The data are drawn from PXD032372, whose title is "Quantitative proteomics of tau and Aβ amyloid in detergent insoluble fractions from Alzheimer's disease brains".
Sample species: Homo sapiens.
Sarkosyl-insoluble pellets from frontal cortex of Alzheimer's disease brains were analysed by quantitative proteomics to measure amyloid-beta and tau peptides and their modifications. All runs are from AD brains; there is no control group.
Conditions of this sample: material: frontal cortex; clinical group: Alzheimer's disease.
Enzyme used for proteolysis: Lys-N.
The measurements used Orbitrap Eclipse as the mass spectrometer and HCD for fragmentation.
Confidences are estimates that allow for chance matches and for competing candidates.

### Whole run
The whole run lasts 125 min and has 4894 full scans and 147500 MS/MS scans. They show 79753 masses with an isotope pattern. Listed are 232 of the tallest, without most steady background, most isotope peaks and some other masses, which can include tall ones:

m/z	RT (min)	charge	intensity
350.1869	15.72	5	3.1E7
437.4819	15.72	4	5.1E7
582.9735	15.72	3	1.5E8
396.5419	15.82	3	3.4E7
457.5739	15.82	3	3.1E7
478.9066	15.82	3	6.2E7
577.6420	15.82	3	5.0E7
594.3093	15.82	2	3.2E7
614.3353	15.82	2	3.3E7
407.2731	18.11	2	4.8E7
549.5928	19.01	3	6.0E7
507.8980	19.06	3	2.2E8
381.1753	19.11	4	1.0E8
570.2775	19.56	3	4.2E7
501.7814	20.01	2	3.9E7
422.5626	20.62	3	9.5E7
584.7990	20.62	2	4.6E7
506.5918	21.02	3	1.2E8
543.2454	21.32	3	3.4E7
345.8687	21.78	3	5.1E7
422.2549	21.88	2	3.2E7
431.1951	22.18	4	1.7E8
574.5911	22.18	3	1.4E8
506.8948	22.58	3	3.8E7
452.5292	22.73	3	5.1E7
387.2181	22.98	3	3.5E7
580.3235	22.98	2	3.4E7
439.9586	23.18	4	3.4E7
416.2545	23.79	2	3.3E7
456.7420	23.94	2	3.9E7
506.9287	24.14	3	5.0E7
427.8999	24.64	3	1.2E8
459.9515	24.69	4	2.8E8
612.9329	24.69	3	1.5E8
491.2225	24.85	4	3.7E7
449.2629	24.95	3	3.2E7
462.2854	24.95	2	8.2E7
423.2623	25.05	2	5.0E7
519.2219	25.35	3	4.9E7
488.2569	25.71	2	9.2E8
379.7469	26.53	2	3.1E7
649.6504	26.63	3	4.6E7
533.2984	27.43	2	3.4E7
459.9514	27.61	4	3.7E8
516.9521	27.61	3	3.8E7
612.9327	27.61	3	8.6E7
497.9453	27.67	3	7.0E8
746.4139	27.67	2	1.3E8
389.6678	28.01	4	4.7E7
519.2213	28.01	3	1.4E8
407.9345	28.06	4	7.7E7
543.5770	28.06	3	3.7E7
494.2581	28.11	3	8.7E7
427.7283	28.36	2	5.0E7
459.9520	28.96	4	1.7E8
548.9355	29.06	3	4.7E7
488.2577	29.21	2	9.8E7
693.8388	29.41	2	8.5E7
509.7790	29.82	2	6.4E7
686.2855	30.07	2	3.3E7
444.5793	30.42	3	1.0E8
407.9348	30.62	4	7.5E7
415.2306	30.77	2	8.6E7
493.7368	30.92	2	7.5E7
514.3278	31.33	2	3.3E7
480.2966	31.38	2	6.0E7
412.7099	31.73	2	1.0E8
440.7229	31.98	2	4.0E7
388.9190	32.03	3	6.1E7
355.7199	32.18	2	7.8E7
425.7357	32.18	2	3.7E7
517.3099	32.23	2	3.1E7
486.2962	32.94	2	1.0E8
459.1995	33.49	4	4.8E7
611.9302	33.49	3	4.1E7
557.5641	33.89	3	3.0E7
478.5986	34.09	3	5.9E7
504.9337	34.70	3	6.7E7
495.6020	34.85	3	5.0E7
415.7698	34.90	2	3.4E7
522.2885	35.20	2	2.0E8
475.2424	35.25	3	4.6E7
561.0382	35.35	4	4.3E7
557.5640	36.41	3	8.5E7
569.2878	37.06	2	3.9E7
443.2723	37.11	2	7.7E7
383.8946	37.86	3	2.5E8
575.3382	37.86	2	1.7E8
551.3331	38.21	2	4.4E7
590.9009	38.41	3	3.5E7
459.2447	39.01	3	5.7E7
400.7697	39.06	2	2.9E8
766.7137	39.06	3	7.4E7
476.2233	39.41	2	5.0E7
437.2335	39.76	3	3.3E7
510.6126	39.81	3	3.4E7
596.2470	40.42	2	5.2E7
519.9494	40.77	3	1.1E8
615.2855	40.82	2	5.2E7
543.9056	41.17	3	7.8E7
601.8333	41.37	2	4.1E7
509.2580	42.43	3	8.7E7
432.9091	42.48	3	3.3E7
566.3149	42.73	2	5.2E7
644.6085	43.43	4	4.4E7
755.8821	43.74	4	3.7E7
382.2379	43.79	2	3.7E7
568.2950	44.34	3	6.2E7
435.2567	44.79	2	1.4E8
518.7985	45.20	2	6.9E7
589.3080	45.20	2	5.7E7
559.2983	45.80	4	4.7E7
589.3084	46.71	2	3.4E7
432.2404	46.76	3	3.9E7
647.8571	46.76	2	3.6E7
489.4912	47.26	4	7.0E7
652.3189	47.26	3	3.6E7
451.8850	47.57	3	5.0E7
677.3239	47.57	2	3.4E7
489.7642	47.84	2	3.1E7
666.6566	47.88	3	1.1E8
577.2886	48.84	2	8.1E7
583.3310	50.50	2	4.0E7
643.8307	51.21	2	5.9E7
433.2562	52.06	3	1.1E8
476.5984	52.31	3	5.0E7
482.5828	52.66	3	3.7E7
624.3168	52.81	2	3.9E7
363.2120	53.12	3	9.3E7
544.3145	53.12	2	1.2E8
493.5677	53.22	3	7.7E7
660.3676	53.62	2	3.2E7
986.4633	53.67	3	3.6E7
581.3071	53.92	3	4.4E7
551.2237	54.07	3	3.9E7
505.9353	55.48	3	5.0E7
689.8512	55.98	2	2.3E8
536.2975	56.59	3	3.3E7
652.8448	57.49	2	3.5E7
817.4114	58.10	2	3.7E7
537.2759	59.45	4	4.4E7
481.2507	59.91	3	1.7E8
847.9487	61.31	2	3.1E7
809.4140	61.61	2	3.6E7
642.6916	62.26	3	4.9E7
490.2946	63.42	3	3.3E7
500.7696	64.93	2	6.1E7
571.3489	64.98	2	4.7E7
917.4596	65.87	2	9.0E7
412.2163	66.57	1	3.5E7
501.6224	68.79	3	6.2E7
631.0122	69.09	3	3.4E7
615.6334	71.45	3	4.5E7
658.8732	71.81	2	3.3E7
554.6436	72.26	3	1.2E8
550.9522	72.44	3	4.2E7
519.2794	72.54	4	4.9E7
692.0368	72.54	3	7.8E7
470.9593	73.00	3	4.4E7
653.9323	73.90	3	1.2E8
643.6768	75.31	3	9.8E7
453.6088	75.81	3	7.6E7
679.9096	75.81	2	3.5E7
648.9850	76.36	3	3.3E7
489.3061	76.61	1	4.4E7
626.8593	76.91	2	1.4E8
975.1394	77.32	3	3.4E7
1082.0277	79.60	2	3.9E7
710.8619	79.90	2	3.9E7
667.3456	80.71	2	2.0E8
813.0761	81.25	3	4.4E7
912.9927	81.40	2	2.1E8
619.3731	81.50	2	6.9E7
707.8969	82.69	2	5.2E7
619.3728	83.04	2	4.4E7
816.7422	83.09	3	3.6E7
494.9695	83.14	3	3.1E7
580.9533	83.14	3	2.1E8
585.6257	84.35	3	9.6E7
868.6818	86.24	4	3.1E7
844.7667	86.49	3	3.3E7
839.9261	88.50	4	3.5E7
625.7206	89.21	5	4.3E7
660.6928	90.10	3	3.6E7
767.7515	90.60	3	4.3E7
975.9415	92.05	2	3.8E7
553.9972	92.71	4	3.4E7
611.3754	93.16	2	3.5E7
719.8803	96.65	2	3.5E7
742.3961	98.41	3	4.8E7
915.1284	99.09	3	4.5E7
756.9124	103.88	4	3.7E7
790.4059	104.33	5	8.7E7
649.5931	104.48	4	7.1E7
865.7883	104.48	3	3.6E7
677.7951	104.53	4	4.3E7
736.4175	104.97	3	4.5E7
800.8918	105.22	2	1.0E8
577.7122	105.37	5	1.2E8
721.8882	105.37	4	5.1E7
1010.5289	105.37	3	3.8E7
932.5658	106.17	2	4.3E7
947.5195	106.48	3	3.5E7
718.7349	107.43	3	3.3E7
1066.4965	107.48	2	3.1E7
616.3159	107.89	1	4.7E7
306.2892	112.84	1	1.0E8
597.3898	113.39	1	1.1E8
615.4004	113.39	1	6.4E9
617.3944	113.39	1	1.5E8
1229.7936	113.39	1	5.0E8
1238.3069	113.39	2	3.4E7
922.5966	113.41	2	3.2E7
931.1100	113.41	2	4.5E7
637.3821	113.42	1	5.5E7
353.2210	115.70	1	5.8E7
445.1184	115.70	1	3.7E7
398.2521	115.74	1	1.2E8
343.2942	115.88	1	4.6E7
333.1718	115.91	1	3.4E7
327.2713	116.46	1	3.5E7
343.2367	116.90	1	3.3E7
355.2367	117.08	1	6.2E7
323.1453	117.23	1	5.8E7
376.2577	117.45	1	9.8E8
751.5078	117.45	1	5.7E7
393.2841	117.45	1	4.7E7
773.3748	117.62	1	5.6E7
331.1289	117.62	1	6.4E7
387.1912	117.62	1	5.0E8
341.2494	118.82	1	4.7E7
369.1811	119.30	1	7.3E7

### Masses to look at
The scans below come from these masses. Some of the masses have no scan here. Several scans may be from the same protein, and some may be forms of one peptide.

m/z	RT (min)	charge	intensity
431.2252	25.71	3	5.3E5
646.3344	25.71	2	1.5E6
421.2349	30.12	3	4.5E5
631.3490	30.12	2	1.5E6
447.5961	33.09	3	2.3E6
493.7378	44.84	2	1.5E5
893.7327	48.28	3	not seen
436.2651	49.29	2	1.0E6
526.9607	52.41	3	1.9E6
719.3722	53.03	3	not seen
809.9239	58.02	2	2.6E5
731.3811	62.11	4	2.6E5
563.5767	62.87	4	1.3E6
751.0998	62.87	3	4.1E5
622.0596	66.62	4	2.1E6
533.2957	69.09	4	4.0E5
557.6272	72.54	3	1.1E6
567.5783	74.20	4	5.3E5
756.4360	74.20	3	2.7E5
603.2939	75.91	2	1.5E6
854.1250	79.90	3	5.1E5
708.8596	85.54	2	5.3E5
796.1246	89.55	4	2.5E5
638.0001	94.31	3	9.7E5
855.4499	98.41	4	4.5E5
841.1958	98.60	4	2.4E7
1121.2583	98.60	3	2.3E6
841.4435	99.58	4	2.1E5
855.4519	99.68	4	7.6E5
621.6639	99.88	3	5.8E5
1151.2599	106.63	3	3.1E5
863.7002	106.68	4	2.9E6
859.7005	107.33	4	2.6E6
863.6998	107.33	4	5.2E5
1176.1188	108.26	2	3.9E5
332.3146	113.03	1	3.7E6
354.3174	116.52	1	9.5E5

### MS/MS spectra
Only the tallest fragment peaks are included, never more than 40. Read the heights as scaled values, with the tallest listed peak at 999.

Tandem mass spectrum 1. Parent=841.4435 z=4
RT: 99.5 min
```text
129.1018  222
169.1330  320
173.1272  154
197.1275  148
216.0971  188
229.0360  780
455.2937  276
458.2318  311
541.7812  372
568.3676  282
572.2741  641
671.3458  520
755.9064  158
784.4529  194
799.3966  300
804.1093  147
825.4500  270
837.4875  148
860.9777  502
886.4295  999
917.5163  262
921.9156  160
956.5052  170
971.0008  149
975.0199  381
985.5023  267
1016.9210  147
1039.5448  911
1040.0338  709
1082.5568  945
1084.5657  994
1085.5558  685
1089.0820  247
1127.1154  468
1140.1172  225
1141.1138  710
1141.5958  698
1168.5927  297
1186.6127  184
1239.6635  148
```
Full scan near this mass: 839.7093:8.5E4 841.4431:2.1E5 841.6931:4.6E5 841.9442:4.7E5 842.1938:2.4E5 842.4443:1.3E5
Likeliest peptide: KGVGIISEGN(+0.98)ETVEDIAARLNIPVSQVNPRDA 98%
Protein: Sodium/potassium-transporting ATPase subunit alpha-1 (ATP1A1, P05023) (or a close relative)
Peak labels:
y4: 458.23
y5: 572.27
y6: 671.35
y7: 799.40
y8: 886.43
y9: 985.50
y10: 1082.56
y10^2+: 541.78
y15^2+: 825.45
y16^2+: 860.98
y17^2+: 917.52
y18^2+: 975.02
y19^2+: 1039.54
y20^2+: 1089.08
b5: 455.29
b8: 784.45
b10: 956.51
b11: 1085.56
b12: 1186.61
b19^2+: 971.00
b21^2+: 1084.57
b22^2+: 1141.11
b12-H2O: 1168.59
int. PV-CO: 169.13
int. PV: 197.13
int. SQ: 216.10

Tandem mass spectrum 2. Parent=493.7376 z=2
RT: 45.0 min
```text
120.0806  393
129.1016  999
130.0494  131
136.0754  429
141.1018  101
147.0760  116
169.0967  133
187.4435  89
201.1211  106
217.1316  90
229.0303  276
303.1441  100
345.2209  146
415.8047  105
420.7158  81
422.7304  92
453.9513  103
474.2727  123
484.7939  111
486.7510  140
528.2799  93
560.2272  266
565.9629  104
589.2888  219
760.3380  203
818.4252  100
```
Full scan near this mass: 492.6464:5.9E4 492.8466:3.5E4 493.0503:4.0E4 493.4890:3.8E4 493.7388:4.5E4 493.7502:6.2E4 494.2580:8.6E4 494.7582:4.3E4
Likeliest peptide: no confident match

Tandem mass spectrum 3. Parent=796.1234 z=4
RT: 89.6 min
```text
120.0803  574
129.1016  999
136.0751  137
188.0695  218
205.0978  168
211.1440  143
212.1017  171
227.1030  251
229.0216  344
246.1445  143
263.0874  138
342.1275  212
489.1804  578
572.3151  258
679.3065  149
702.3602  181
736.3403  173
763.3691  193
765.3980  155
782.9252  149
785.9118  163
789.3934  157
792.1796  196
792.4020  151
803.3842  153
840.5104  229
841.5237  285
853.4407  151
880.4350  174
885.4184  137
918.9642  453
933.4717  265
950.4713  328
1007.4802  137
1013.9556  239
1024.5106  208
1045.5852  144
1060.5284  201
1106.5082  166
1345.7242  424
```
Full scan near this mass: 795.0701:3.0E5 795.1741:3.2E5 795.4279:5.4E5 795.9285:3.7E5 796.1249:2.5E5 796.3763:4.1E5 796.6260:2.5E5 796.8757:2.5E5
Likeliest peptide: KYREAN(+0.98)GLPIMESNC(+57.02)FDPSKIQLPEDE 85%
Protein: NADH dehydrogenase [ubiquinone] 1 beta subcomplex subunit 11, mitochondrial (NDUFB11, Q9NX14)
Peak labels:
y2: 263.09
y4: 489.18
b6: 763.37
b8: 933.47
b10^2+: 572.32
b12^2+: 702.36
b17^2+: 1013.96
b7-NH3: 803.38
int. PED: 342.13
Imm-F: 120.08
Imm-Y: 136.08

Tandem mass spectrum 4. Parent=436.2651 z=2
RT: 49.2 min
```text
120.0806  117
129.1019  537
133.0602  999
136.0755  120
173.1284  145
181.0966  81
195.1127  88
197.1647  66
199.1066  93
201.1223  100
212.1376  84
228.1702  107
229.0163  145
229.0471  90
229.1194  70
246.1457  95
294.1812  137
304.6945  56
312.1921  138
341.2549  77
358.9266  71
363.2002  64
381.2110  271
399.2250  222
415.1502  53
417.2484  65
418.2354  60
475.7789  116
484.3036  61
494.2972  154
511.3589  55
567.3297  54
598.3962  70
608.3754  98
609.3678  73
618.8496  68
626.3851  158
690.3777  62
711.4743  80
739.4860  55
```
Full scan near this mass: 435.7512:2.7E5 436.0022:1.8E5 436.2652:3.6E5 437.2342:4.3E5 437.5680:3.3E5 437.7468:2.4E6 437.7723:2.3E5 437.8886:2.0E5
Likeliest peptide: KVDIVAIN 45% or KVPTISIN 15%
Peak labels for the first candidate:
y1: 133.06
y2: 246.15
b2: 228.17
b6: 626.39
y2-NH3: 229.12
y4-NH3: 399.23
b6-H2O: 608.38
b6-NH3: 609.37
b6-H2O^2+: 304.69

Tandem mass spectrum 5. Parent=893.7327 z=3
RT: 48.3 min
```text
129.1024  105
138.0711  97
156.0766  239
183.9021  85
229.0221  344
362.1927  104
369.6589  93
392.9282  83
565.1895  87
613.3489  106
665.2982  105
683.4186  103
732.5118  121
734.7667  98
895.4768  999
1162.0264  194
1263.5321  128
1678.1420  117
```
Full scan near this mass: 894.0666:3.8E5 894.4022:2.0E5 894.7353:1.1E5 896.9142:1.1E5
Likeliest peptide: no confident match

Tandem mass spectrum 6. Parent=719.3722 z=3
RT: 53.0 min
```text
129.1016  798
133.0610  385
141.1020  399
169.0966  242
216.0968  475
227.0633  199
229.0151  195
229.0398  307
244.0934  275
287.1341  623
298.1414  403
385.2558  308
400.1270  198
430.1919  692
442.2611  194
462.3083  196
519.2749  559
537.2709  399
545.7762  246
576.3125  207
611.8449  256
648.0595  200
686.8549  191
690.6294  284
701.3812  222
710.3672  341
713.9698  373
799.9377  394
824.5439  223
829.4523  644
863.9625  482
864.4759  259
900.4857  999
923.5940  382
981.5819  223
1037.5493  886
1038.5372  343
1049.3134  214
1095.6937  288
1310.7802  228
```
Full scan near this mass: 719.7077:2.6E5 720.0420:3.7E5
Likeliest peptide: KLERALLVTASQC(+57.02)QQPAEN 90%
Protein: Adenylyl cyclase-associated protein 1 (CAP1, Q01518)
Peak labels:
y1: 133.06
y4: 430.19
b7: 824.54
b8: 923.59
b8^2+: 462.31
b10: 1095.69
b12: 1310.78
b14^2+: 799.94
b15^2+: 863.96
y2-H2O: 244.09
int. ASQ: 287.13
int. PAE: 298.14

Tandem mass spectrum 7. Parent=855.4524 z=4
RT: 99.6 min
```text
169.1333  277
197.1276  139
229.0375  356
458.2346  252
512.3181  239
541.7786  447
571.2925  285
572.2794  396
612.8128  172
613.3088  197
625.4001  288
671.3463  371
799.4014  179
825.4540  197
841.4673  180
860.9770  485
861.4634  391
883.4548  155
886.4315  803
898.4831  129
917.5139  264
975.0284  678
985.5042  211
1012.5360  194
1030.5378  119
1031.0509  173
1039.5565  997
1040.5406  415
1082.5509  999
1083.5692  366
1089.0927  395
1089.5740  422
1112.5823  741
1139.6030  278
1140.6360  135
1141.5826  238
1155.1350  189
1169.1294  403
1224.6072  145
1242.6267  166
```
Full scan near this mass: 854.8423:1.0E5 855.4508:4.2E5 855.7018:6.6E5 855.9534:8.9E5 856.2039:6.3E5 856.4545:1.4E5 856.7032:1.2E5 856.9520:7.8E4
Likeliest peptide: K(+57.02)GVGIISEGNETVEDIAARLNIPVSQVNPRDA 50% or (+57.02)-KGVGIISEGNETVEDIAARLNIPVSQVNPRDA 10%
Protein: Sodium/potassium-transporting ATPase subunit alpha-1 (ATP1A1, P05023) (or a close relative), if the peptide is right
Peak labels for the first candidate:
y4: 458.23
y5: 572.28
y6: 671.35
y7: 799.40
y8: 886.43
y9: 985.50
y10: 1082.55
y10^2+: 541.78
y15^2+: 825.45
y16^2+: 860.98
y17^2+: 917.51
y18^2+: 975.03
y19^2+: 1039.56
y20^2+: 1089.09
y21^2+: 1139.60
b5: 512.32
b6: 625.40
b8: 841.47
b9: 898.48
b10: 1012.54
b11: 1141.58
b11^2+: 571.29
b12: 1242.63
b21^2+: 1112.58
b22^2+: 1169.13
y19-H2O^2+: 1030.54
y19-NH3^2+: 1031.05
b12-H2O: 1224.61
b12-H2O^2+: 612.81
b12-NH3^2+: 613.31
int. PV-CO: 169.13
int. PV: 197.13

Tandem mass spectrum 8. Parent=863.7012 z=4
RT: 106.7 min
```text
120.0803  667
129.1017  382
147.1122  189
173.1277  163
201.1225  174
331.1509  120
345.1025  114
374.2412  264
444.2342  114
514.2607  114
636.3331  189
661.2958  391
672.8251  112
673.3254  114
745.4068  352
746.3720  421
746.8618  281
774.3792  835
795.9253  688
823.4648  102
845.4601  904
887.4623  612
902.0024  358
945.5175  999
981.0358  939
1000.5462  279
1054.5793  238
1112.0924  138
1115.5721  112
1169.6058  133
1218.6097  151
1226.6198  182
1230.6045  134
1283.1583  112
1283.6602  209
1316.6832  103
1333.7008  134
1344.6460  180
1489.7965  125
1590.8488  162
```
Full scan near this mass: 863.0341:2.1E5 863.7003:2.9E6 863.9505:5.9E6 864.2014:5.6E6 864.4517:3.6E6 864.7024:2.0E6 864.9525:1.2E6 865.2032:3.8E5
Likeliest peptide: KQAADM(+15.99)ILLDDNFASIVTGVEEGRLIFDNLK 99%
Protein: Sodium/potassium-transporting ATPase subunit alpha-1 (ATP1A1, P05023) (or a close relative)
Peak labels:
y1: 147.11
y3: 374.24
y5: 636.33
y11: 1333.70
y13: 1489.80
y13^2+: 745.41
y14: 1590.85
y14^2+: 795.93
y15^2+: 845.46
y16^2+: 902.00
y17^2+: 945.52
y18^2+: 981.04
y19^2+: 1054.58
y22^2+: 1226.62
y23^2+: 1283.16
b5: 514.26
b6: 661.30
b6^2+: 331.15
b7: 774.38
b8: 887.46
b8^2+: 444.23
b9: 1000.55
b10: 1115.57
b11: 1230.60
b12: 1344.65
b12^2+: 672.83
y1-H2O: 129.10
y11-NH3: 1316.68
b2-H2O^2+: 120.08
b8-CH4SO: 823.46
int. SI-CO: 173.13
int. SI: 201.12
int. DDN: 345.10
b12^2+ isotope: 673.33
y23^2+ isotope: 1283.66

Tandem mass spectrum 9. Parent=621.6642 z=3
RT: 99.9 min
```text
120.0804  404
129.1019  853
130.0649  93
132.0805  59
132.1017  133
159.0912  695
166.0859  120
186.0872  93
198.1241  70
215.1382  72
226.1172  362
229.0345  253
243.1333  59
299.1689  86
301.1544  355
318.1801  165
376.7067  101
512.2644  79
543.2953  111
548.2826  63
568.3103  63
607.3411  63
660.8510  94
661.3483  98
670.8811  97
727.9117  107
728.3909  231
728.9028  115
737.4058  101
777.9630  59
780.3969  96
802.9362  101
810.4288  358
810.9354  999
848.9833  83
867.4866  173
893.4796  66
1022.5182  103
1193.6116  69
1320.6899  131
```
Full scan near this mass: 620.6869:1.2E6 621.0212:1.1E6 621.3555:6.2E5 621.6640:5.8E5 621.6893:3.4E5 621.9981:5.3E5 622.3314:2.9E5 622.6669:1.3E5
Likeliest peptide: KKDNFFIELGQPQWL 99%
Protein: Sodium/calcium exchanger 2 (SLC8A2, Q9UPR5)
Peak labels:
y1: 132.10
y2: 318.18
y4: 543.30
b2^2+: 129.10
b6: 780.40
b7: 893.48
b8: 1022.52
b9^2+: 568.31
b11: 1320.69
b11^2+: 660.85
int. LGQ: 299.17
Imm-F: 120.08
Imm-W: 159.09
b11^2+ isotope: 661.35

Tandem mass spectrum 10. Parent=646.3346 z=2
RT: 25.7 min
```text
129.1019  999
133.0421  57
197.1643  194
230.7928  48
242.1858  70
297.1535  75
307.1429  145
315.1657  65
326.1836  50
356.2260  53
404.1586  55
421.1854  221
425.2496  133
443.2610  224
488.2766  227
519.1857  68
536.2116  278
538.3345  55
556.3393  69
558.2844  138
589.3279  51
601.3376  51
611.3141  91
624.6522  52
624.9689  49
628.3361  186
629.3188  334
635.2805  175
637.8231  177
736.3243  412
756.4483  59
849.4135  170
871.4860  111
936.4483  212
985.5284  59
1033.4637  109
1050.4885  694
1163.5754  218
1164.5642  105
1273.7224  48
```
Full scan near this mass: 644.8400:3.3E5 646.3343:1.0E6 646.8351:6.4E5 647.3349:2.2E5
Likeliest peptide: KINSITVDNC(+57.02)K 99%
Protein: Adenylyl cyclase-associated protein 1 (CAP1, Q01518)
Peak labels:
y2: 307.14
y3: 421.19
y4: 536.21
y5: 635.28
y6: 736.32
y7: 849.41
y8: 936.45
y9: 1050.49
y10: 1163.58
b2: 242.19
b3: 356.23
b4: 443.26
b5: 556.34
b8: 871.49
b9: 985.53
y1-H2O: 129.10
y3-NH3: 404.16
y4-NH3: 519.19
y9-NH3: 1033.46
b4-H2O: 425.25
b5-H2O: 538.33
prec-NH3^2+: 637.82
int. INS-H2O: 297.15
int. INS: 315.17
Imm-C(cam): 133.04

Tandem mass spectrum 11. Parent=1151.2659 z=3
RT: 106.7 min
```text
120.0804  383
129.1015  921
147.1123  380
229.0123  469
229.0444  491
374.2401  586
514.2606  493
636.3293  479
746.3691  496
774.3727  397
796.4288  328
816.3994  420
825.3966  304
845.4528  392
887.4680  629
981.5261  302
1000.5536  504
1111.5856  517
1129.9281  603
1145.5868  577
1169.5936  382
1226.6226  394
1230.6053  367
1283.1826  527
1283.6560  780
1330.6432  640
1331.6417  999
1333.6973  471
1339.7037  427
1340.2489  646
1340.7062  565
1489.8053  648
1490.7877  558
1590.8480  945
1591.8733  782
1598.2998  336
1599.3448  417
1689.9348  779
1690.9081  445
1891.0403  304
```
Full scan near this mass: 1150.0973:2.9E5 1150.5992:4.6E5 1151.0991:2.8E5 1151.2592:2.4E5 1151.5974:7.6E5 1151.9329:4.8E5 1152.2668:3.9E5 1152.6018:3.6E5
The same neutral mass as scan 8, in a different charge state and at about the same time. Recurring here: that scan's y3, y5, y11, y13, y14, y15^2+, y22^2+ and y23^2+.
Likeliest peptide: KQAADM(+15.99)ILLDDNFASIVTGVEEGRLIFDNLK 99%
Protein: Sodium/potassium-transporting ATPase subunit alpha-1 (ATP1A1, P05023) (or a close relative)
Peak labels:
y1: 147.11
y3: 374.24
y5: 636.33
y11: 1333.70
y13: 1489.81
y14: 1590.85
y15: 1689.93
y15^2+: 845.45
y20^2+: 1111.59
y22^2+: 1226.62
y23^2+: 1283.18
y24^2+: 1339.70
y29^2+: 1598.30
b5: 514.26
b7: 774.37
b8: 887.47
b9: 1000.55
b11: 1230.61
b13^2+: 746.37
b15^2+: 825.40
y1-H2O: 129.10
b2-H2O^2+: 120.08
b15-H2O^2+: 816.40
prec-CH4SO^3+: 1129.93
prec-NH3^3+: 1145.59

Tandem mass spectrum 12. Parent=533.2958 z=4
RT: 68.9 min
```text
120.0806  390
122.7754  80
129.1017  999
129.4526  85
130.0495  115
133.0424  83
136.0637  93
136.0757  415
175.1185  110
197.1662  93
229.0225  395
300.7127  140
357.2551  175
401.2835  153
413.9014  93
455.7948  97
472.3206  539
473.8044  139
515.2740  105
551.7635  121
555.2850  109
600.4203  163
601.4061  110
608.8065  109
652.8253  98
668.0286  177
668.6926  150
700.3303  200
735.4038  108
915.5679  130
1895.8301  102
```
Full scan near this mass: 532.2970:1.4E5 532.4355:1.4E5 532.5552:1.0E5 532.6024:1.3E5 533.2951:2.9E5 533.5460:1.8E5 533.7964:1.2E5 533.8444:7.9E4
Likeliest peptide: KHRDYETATLSDIKALIR 90%
Protein: Alpha-actinin-4 (ACTN4, O43707)
Peak labels:
y1: 175.12
y3: 401.28
y4: 472.32
y5: 600.42
y5^2+: 300.71
y6^2+: 357.26
y8: 915.57
y17^3+: 668.03
b9^2+: 551.76
b12-H2O^2+: 700.33
Imm-Y: 136.08

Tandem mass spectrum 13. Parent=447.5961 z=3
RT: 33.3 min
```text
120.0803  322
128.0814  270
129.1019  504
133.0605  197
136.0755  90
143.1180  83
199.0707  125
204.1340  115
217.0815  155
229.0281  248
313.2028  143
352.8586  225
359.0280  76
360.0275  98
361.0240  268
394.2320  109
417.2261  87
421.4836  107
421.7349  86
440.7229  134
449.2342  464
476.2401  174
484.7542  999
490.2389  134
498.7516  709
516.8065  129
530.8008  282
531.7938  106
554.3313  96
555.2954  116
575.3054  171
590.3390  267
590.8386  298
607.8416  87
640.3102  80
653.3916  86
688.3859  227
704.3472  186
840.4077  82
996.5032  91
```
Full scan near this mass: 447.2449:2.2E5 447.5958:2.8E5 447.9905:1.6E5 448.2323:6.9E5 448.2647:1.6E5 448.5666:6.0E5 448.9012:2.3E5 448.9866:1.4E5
Likeliest peptide: KKEPAVLELEGK 90%
Protein: Adenylyl cyclase-associated protein 1 (CAP1, Q01518)
Peak labels:
y2: 204.13
y5: 575.31
y6: 688.39
y7^2+: 394.23
b2^2+: 129.10
b5: 554.33
b6: 653.39

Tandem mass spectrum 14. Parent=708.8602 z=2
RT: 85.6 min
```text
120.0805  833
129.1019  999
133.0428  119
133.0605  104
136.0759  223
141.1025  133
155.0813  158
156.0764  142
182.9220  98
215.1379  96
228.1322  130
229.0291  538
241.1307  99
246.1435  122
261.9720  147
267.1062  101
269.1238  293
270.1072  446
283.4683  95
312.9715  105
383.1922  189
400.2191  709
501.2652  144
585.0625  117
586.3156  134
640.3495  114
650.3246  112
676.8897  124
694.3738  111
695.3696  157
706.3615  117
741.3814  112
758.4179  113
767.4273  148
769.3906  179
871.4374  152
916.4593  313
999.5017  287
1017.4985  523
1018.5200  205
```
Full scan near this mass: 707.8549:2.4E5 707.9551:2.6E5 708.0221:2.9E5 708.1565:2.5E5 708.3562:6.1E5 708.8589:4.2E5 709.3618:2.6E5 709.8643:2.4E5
Likeliest peptide: KGTAYTFFTPGNL 90%
Protein: Probable ATP-dependent RNA helicase DDX17 (DDX17, Q92841)
Peak labels:
y2: 246.14
y4: 400.22
y5: 501.27
b7: 769.39
b8: 916.46
b9: 1017.50
y2-H2O: 228.13
y4-NH3: 383.19
b9-H2O: 999.50
int. PGN: 269.12
Imm-F: 120.08
Imm-Y: 136.08

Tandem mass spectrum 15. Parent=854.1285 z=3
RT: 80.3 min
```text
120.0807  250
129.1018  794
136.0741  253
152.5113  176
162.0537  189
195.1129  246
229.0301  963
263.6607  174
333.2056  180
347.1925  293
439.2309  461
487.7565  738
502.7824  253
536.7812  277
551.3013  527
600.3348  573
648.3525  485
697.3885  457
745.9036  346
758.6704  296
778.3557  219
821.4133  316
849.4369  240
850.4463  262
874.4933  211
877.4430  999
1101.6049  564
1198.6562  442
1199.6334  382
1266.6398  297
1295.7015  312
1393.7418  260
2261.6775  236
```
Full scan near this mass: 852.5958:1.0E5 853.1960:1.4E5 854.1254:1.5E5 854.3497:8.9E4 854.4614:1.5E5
Likeliest peptide: (+42.01)-AAPEPARAAPPPPPPPPPPPGADRVV 60%
Protein: Serine/threonine-protein phosphatase 2B catalytic subunit beta isoform (PPP3CB, P16298), if the peptide is right
Peak labels:
y10^2+: 502.78
y11: 1101.60
y11^2+: 551.30
y12: 1198.66
y13: 1295.70
y13^2+: 648.35
b9: 877.44
b9^2+: 439.23
b10^2+: 487.76

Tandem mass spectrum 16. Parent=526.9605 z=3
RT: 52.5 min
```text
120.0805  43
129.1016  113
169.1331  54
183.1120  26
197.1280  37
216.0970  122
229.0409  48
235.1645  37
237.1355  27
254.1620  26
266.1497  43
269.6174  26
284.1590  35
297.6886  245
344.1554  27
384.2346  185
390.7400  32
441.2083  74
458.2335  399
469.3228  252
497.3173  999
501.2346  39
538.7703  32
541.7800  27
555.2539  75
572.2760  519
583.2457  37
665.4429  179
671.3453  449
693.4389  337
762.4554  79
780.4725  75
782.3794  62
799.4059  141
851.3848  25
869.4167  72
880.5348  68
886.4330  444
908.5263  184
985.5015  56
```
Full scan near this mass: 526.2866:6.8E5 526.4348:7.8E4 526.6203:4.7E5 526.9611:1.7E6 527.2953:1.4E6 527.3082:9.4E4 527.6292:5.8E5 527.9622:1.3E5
Relative to scan 1, this peptide measures about 1783.89 Da lighter. Recurring here: scan 1's y4, y5, y6, y7, y8, y9 and y10^2+.
Likeliest peptide: RLNIPVSQVNPRDA 99%
Protein: Sodium/potassium-transporting ATPase subunit alpha-1 (ATP1A1, P05023) (or a close relative)
Peak labels:
y4: 458.23
y5: 572.28
y6: 671.35
y7: 799.41
y8: 886.43
y9: 985.50
y10^2+: 541.78
b3: 384.23
b4: 497.32
b5^2+: 297.69
b6: 693.44
b7: 780.47
b7^2+: 390.74
b8: 908.53
y3-NH3: 344.16
y4-NH3: 441.21
y5-NH3: 555.25
y7-NH3: 782.38
b7-H2O: 762.46
a4: 469.32
a6: 665.44
a8: 880.53
int. PV-CO: 169.13
int. PV: 197.13
int. SQ: 216.10
int. PR: 254.16
int. PVS-H2O: 266.15
int. PVS: 284.16

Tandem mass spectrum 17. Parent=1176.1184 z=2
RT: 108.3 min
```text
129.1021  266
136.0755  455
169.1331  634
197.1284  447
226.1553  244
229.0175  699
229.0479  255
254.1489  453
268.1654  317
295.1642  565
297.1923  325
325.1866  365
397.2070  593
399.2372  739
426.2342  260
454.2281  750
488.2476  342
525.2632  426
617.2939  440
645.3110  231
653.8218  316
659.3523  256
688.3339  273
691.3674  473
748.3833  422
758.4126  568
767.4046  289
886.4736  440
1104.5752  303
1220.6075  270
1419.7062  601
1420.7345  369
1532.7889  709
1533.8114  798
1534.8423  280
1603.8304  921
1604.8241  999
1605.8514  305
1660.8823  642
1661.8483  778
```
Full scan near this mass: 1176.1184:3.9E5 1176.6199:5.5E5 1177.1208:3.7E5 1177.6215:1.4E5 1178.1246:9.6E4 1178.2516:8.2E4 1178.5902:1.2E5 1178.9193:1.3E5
Likeliest peptide: KAGAAPYVQAFDSLLAGPVAEYL 99%
Protein: Adenylyl cyclase-associated protein 1 (CAP1, Q01518)
Peak labels:
y2: 295.16
y6: 691.37
y7: 748.38
b5: 399.24
b7: 659.35
b8: 758.41
b9: 886.47
b11: 1104.58
b13^2+: 653.82
b14: 1419.71
b15: 1532.79
b16: 1603.83
b17: 1660.88
b13-NH3^2+: 645.31
int. PV-CO: 169.13
int. PV: 197.13
int. GPV: 254.15
int. PVA: 268.17
int. AGPV: 325.19
int. PVAE: 397.21
int. PYVQ: 488.25
Imm-Y: 136.08
b16 isotope: 1604.82

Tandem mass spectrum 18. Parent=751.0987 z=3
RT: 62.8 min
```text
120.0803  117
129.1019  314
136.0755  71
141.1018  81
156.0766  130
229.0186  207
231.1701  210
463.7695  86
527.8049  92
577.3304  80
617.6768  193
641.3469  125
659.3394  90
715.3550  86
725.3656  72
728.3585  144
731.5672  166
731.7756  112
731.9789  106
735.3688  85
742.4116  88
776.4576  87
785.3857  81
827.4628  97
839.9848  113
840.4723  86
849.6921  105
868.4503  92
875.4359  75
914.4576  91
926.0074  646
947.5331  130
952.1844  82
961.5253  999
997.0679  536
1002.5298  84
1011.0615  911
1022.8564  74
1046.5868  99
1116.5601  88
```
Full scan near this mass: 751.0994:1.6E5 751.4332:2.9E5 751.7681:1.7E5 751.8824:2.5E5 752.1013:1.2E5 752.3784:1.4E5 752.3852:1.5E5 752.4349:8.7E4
Likeliest peptide: KSRVVAGEVQVQRLQGDAVVL 90%
Protein: Immunoglobulin superfamily member 8 (IGSF8, Q969P0)
Peak labels:
y2: 231.17
b8: 827.46
b9^2+: 463.77
b10^2+: 527.80
b11^2+: 577.33
b15^2+: 839.98
b17^2+: 926.01
b18^2+: 961.53
b19^2+: 1011.06
b19-NH3^2+: 1002.53

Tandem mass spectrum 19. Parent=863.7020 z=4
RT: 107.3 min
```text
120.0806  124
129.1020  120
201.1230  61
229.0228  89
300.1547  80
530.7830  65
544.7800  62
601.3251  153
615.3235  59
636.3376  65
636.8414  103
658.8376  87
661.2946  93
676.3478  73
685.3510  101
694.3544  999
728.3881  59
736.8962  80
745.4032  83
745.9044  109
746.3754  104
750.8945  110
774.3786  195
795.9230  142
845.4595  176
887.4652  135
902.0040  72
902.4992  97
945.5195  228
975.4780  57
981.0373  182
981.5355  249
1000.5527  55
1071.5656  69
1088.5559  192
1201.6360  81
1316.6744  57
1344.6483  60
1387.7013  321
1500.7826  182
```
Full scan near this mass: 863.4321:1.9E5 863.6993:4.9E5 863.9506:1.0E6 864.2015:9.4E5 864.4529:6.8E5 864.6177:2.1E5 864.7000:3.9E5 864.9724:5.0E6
The same neutral mass as scan 11, at another charge. Recurring here: scan 11's b7, b8, b9, y5 and y15^2+.
Likeliest peptide: KQAADM(+15.99)ILLDDNFASIVTGVEEGRLIFDNLK 90%
Protein: Sodium/potassium-transporting ATPase subunit alpha-1 (ATP1A1, P05023) (or a close relative)
Peak labels:
y5: 636.34
y13^2+: 745.40
y14^2+: 795.92
y15^2+: 845.46
y16^2+: 902.00
y17^2+: 945.52
y18^2+: 981.04
b6: 661.29
b7: 774.38
b8: 887.47
b9: 1000.55
b12: 1344.65
y1-H2O: 129.10
y11-NH3: 1316.67
y11-NH3^2+: 658.84
y13-NH3^2+: 736.90
b2-H2O^2+: 120.08
y13^2+ isotope: 745.90
y16^2+ isotope: 902.50
y18^2+ isotope: 981.54

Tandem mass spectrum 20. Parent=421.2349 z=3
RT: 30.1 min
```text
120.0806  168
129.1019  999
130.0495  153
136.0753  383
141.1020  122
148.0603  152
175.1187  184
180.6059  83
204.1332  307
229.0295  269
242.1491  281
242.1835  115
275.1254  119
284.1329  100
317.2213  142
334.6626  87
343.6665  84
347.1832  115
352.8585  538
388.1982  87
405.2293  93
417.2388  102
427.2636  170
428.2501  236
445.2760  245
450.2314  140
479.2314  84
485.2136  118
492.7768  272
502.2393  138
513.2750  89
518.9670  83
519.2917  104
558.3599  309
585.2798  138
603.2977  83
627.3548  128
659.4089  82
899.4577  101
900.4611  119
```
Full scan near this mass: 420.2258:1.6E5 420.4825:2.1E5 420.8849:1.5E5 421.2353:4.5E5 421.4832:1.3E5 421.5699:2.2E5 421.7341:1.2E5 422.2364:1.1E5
Likeliest peptide: KC(+57.02)VNTTLQIKG 99%
Protein: Adenylyl cyclase-associated protein 1 (CAP1, Q01518)
Peak labels:
y2: 204.13
y3: 317.22
y4: 445.28
y5: 558.36
y6: 659.41
b3: 388.20
b4: 502.24
b5: 603.30
y4-H2O: 427.26
y4-NH3: 428.25
b4-NH3: 485.21
b5-H2O: 585.28
b6-H2O^2+: 343.67

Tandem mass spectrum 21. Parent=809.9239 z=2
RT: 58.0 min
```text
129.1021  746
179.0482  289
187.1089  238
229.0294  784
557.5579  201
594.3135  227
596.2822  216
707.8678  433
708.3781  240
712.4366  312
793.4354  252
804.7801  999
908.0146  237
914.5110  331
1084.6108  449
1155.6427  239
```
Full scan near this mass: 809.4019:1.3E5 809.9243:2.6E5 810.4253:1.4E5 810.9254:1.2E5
Likeliest peptide: KKADIGVAMGIAGSDVS 90%
Protein: Sodium/potassium-transporting ATPase subunit alpha-1 (ATP1A1, P05023) (or a close relative)
Peak labels:
b7: 712.44
b9: 914.51
b11: 1084.61
b12: 1155.64
b15^2+: 707.87
y2-H2O: 187.11

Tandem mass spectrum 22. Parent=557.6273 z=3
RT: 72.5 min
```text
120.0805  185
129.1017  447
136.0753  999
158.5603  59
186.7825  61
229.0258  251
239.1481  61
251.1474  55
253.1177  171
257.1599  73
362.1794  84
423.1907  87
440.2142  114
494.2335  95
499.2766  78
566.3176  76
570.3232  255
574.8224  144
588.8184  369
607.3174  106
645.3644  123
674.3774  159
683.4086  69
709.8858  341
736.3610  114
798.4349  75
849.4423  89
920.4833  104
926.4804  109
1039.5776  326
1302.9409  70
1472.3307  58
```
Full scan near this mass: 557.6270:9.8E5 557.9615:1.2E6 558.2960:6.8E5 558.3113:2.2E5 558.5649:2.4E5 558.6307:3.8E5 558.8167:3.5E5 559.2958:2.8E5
Likeliest peptide: KQLEAIDQLHLEYA 99%
Protein: Alpha-actinin-4 (ACTN4, O43707)
Peak labels:
y2: 253.12
b2: 257.16
b5: 570.32
b6: 683.41
b7: 798.43
b9: 1039.58
b10^2+: 588.82
b11^2+: 645.36
b12^2+: 709.89
b2-H2O: 239.15
b2-H2O^2+: 120.08
int. LH: 251.15
int. DQLH: 494.23
Imm-Y: 136.08

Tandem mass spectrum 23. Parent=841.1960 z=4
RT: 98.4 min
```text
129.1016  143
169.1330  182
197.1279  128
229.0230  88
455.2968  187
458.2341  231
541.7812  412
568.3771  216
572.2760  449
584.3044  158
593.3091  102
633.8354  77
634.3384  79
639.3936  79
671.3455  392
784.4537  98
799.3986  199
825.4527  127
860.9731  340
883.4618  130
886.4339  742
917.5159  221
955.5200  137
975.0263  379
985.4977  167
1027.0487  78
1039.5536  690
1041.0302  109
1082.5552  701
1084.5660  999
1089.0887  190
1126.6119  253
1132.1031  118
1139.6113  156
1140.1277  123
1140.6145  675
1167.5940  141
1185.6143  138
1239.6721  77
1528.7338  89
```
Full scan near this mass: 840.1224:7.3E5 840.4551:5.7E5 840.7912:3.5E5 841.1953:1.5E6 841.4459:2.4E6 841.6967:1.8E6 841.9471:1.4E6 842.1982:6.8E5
Relative to scan 1, the neutral mass is about 0.99 Da lighter. The peaks in common include scan 1's y10, y10^2+, y15^2+, y16^2+, y17^2+, y18^2+, y19^2+ and y20^2+. Moved by the same mass, divided by the ion's charge: scan 1's b10 to 955.52, b11 to 1084.57, b12 to 1185.61, b22^2+ to 1140.61.
Likeliest peptide: KGVGIISEGNETVEDIAARLNIPVSQVNPRDA 99%
Protein: Sodium/potassium-transporting ATPase subunit alpha-1 (ATP1A1, P05023) (or a close relative)
Peak labels:
y4: 458.23
y5: 572.28
y6: 671.35
y7: 799.40
y8: 886.43
y9: 985.50
y10: 1082.56
y10^2+: 541.78
y15^2+: 825.45
y16^2+: 860.97
y17^2+: 917.52
y18^2+: 975.03
y19^2+: 1039.55
y20^2+: 1089.09
y21^2+: 1139.61
b5: 455.30
b6: 568.38
b8: 784.45
b10: 955.52
b11: 1084.57
b12: 1185.61
b12^2+: 593.31
b15: 1528.73
b20^2+: 1027.05
b22^2+: 1140.61
b12-H2O: 1167.59
b12-H2O^2+: 584.30
b13-H2O^2+: 633.84
b13-NH3^2+: 634.34
b18-H2O^2+: 883.46
b22-NH3^2+: 1132.10
int. PV-CO: 169.13
int. PV: 197.13

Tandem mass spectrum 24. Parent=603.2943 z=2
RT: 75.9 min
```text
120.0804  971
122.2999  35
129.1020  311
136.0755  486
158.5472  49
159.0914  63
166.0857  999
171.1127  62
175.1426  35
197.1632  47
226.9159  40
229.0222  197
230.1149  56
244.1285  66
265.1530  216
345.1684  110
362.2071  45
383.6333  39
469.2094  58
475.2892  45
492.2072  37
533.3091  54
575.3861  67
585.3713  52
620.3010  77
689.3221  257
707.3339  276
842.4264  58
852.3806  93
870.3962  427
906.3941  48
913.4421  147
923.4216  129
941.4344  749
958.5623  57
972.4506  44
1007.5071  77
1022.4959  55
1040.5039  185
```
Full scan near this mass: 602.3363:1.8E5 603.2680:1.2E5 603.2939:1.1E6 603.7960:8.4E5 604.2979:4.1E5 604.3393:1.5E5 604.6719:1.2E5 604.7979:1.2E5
Likeliest peptide: KDTQFSYAVF 99%
Protein: Immunoglobulin superfamily member 8 (IGSF8, Q969P0)
Peak labels:
y1: 166.09
y2: 265.15
b2: 244.13
b5: 620.30
b6: 707.33
b7: 870.40
b8: 941.43
b9: 1040.50
b6-H2O: 689.32
b6-H2O^2+: 345.17
b7-H2O: 852.38
b8-H2O: 923.42
b9-H2O: 1022.50
a8: 913.44
int. AV: 171.11
int. TQ: 230.11
int. FSYA: 469.21
int. DTQF: 492.21
Imm-F: 120.08
Imm-Y: 136.08

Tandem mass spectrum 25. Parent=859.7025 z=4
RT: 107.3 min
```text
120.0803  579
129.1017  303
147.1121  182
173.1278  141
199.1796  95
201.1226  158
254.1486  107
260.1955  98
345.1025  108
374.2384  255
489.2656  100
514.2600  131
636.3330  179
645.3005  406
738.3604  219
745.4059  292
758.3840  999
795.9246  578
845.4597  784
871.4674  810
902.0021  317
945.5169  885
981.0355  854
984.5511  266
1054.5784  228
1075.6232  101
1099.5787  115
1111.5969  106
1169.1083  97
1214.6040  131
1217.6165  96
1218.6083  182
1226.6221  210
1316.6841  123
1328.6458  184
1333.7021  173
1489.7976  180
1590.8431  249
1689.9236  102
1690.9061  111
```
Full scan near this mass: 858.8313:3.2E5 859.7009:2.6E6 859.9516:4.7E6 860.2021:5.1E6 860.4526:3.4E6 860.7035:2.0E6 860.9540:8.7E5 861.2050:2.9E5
Compared with scan 8, this peptide measures about 15.99 Da lighter. Recurring here: scan 8's y14, y14^2+, y15^2+, y16^2+, y17^2+, y18^2+, y19^2+ and y22^2+. Moved by the same mass: that scan's b6 to 645.30, b7 to 758.38, b8 to 871.47, b9 to 984.55, b10 to 1099.58.
Likeliest peptide: KQAADMILLDDNFASIVTGVEEGRLIFDNLK 99%
Protein: Sodium/potassium-transporting ATPase subunit alpha-1 (ATP1A1, P05023) (or a close relative)
Peak labels:
y1: 147.11
y2: 260.20
y3: 374.24
y4: 489.27
y5: 636.33
y9: 1075.62
y11: 1333.70
y13: 1489.80
y13^2+: 745.41
y14: 1590.84
y14^2+: 795.92
y15: 1689.92
y15^2+: 845.46
y16^2+: 902.00
y17^2+: 945.52
y18^2+: 981.04
y19^2+: 1054.58
y20^2+: 1111.60
y21^2+: 1169.11
y22^2+: 1226.62
b5: 514.26
b6: 645.30
b7: 758.38
b8: 871.47
b9: 984.55
b10: 1099.58
b11: 1214.60
b12: 1328.65
b13^2+: 738.36
y1-H2O: 129.10
y11-NH3: 1316.68
y22-H2O^2+: 1217.62
b2-H2O^2+: 120.08
int. SI-CO: 173.13
int. SI: 201.12
int. DDN: 345.10

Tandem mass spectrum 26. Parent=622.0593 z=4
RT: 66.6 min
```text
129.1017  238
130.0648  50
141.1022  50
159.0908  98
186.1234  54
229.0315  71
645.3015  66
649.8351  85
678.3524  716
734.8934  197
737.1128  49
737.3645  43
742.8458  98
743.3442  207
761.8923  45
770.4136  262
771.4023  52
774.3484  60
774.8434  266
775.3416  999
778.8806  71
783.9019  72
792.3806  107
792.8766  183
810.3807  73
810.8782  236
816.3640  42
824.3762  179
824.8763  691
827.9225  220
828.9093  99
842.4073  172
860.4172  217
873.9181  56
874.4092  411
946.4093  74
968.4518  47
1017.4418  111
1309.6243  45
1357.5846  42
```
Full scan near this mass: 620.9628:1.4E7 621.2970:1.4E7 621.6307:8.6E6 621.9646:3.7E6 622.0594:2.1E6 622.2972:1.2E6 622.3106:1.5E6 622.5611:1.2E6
Likeliest peptide: KIC(+57.02)DQWDALGSLTHSRREALE 90%
Protein: Alpha-actinin-4 (ACTN4, O43707)
Peak labels:
y11^2+: 649.84
y12^2+: 678.35
y13^2+: 734.89
y14^2+: 770.41
y15^2+: 827.92
b5: 645.30
b7: 946.41
b8: 1017.44
y14-NH3^2+: 761.89
Imm-W: 159.09

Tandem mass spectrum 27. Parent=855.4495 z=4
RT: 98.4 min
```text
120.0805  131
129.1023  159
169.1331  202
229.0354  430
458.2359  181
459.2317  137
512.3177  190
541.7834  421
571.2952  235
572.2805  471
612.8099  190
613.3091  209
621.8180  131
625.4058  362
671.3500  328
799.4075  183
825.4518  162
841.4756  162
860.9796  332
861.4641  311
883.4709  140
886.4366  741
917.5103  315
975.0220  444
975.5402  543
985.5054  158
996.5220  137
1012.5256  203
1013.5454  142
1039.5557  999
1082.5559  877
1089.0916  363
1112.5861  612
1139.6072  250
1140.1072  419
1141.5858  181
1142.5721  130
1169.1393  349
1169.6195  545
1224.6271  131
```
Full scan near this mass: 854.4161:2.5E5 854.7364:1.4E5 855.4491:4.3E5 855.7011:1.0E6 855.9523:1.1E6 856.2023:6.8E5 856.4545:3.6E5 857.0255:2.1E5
Likeliest peptide: K(+57.02)GVGIISEGNETVEDIAARLNIPVSQVNPRDA 25% or (+57.02)-KGVGIISEGNETVEDIAARLNIPVSQVNPRDA 5%
Protein: Sodium/potassium-transporting ATPase subunit alpha-1 (ATP1A1, P05023) (or a close relative), if the peptide is right
Peak labels for the first candidate:
y4: 458.24
y5: 572.28
y6: 671.35
y7: 799.41
y8: 886.44
y9: 985.51
y10: 1082.56
y10^2+: 541.78
y15^2+: 825.45
y16^2+: 860.98
y17^2+: 917.51
y18^2+: 975.02
y19^2+: 1039.56
y20^2+: 1089.09
y21^2+: 1139.61
b5: 512.32
b6: 625.41
b8: 841.48
b10: 1012.53
b11: 1141.59
b11^2+: 571.30
b12^2+: 621.82
b21^2+: 1112.59
b22^2+: 1169.14
b12-H2O: 1224.63
b12-H2O^2+: 612.81
b12-NH3^2+: 613.31
y21^2+ isotope: 1140.11

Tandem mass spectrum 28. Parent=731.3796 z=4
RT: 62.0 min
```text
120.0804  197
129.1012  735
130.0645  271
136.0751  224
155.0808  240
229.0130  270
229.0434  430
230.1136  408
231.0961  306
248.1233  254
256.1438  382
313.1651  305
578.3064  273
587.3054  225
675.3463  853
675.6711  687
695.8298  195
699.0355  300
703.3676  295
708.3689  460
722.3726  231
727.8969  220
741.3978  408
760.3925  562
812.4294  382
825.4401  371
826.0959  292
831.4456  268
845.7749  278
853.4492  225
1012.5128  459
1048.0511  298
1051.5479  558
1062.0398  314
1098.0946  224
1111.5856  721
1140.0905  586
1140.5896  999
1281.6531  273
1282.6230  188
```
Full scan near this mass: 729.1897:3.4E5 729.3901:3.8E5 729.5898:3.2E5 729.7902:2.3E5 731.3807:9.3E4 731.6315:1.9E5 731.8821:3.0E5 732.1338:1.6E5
Likeliest peptide: KQQSNEHLRRQFASQANVVGPWIQT 90%
Protein: Alpha-actinin-4 (ACTN4, O43707)
Peak labels:
y2: 248.12
b11^2+: 703.37
b13^2+: 812.43
b17^2+: 1012.51
b17^3+: 675.35
b18^2+: 1062.04
b18^3+: 708.37
b19^2+: 1111.59
b19^3+: 741.40
b20^2+: 1140.09
b20^3+: 760.39
b22^2+: 1281.65
y2-H2O: 230.11
y2-NH3: 231.10
y12-NH3: 1282.62
b2-H2O^2+: 120.08
int. GP: 155.08
b20^2+ isotope: 1140.59

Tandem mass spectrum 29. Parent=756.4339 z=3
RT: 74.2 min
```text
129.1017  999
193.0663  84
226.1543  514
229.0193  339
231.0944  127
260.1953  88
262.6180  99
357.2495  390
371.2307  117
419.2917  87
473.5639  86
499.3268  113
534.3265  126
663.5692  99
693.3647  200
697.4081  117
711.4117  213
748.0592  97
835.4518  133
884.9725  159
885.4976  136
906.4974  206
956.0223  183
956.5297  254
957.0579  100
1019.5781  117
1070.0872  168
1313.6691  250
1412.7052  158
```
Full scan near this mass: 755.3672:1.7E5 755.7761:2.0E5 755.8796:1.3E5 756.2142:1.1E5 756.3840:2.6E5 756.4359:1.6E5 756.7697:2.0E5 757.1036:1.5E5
Likeliest peptide: KTAVVVGTITDDVRVQEVPKL 90%
Protein: Large ribosomal subunit protein eL18 (RPL18, Q07020)
Peak labels:
y2: 260.20
y3: 357.25
y9^2+: 534.33
y15^2+: 835.45
y16^2+: 884.97
y19^2+: 1019.58
y20^2+: 1070.09
b5: 499.33
b17^2+: 906.50
b18^2+: 956.02
b18^2+ isotope: 956.53

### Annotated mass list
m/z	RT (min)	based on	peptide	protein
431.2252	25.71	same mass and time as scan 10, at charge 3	KINSITVDNC(+57.02)K	CAP1
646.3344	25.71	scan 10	KINSITVDNC(+57.02)K	CAP1
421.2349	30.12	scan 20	KC(+57.02)VNTTLQIKG	CAP1
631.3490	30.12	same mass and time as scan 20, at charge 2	KC(+57.02)VNTTLQIKG	CAP1
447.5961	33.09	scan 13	KKEPAVLELEGK	CAP1
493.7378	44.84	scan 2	unlabelled	-
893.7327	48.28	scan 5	unlabelled	-
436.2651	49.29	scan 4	KVDIVAIN (only a guess)	-
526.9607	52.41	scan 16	RLNIPVSQVNPRDA	ATP1A1 (or a close relative)
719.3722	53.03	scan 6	KLERALLVTASQC(+57.02)QQPAEN	CAP1
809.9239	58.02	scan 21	KKADIGVAMGIAGSDVS	ATP1A1 (or a close relative)
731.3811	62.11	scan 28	KQQSNEHLRRQFASQANVVGPWIQT	ACTN4
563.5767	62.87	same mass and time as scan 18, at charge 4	KSRVVAGEVQVQRLQGDAVVL	IGSF8
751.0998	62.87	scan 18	KSRVVAGEVQVQRLQGDAVVL	IGSF8
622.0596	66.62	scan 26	KIC(+57.02)DQWDALGSLTHSRREALE	ACTN4
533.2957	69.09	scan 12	KHRDYETATLSDIKALIR	ACTN4
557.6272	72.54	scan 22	KQLEAIDQLHLEYA	ACTN4
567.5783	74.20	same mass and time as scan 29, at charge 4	KTAVVVGTITDDVRVQEVPKL	RPL18
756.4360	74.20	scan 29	KTAVVVGTITDDVRVQEVPKL	RPL18
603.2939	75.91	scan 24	KDTQFSYAVF	IGSF8
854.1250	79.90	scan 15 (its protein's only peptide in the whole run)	(+42.01)-AAPEPARAAPPPPPPPPPPPGADRVV (uncertain)	PPP3CB, if the peptide is right (rests on one peptide)
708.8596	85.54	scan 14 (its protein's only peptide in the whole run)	KGTAYTFFTPGNL	DDX17 (rests on one peptide)
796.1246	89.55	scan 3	KYREAN(+0.98)GLPIMESNC(+57.02)FDPSKIQLPEDE	NDUFB11
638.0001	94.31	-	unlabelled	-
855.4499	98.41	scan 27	K(+57.02)GVGIISEGNETVEDIAARLNIPVSQVNPRDA (only a guess)	ATP1A1 (or a close relative), if the peptide is right
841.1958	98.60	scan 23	KGVGIISEGNETVEDIAARLNIPVSQVNPRDA	ATP1A1 (or a close relative)
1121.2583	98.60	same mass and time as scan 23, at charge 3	KGVGIISEGNETVEDIAARLNIPVSQVNPRDA	ATP1A1 (or a close relative)
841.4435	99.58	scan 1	KGVGIISEGN(+0.98)ETVEDIAARLNIPVSQVNPRDA	ATP1A1 (or a close relative)
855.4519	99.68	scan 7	K(+57.02)GVGIISEGNETVEDIAARLNIPVSQVNPRDA (only a guess)	ATP1A1 (or a close relative), if the peptide is right
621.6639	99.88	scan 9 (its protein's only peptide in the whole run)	KKDNFFIELGQPQWL	SLC8A2 (rests on one peptide)
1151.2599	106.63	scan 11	KQAADM(+15.99)ILLDDNFASIVTGVEEGRLIFDNLK	ATP1A1 (or a close relative)
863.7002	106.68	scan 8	KQAADM(+15.99)ILLDDNFASIVTGVEEGRLIFDNLK	ATP1A1 (or a close relative)
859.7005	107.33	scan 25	KQAADMILLDDNFASIVTGVEEGRLIFDNLK	ATP1A1 (or a close relative)
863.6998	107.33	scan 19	KQAADM(+15.99)ILLDDNFASIVTGVEEGRLIFDNLK	ATP1A1 (or a close relative)
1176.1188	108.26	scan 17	KAGAAPYVQAFDSLLAGPVAEYL	CAP1
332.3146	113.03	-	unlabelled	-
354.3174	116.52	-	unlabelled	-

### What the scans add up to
- Scans 1, 8, 11, 16, 19, 21, 23 and 25: 4 peptides of Sodium/potassium-transporting ATPase subunit alpha-1 (ATP1A1, P05023). These scans cover residues 629-660 and 726-773 of its 1023 residues. Each could also come from a close relative. Scans 7 and 27 may belong here too.
- Scans 6, 10, 13, 17 and 20: 5 peptides of Adenylyl cyclase-associated protein 1 (CAP1, Q01518). These scans cover residues 37-59, 81-99, 316-327 and 355-376 of its 475 residues.
- Scans 12, 22, 26 and 28: 4 peptides of Alpha-actinin-4 (ACTN4, O43707). These scans cover residues 437-454, 497-517, 521-534 and 643-667 of its 911 residues.
- Scans 18 and 24: 2 peptides of Immunoglobulin superfamily member 8 (IGSF8, Q969P0). These scans cover residues 82-112 of its 613 residues.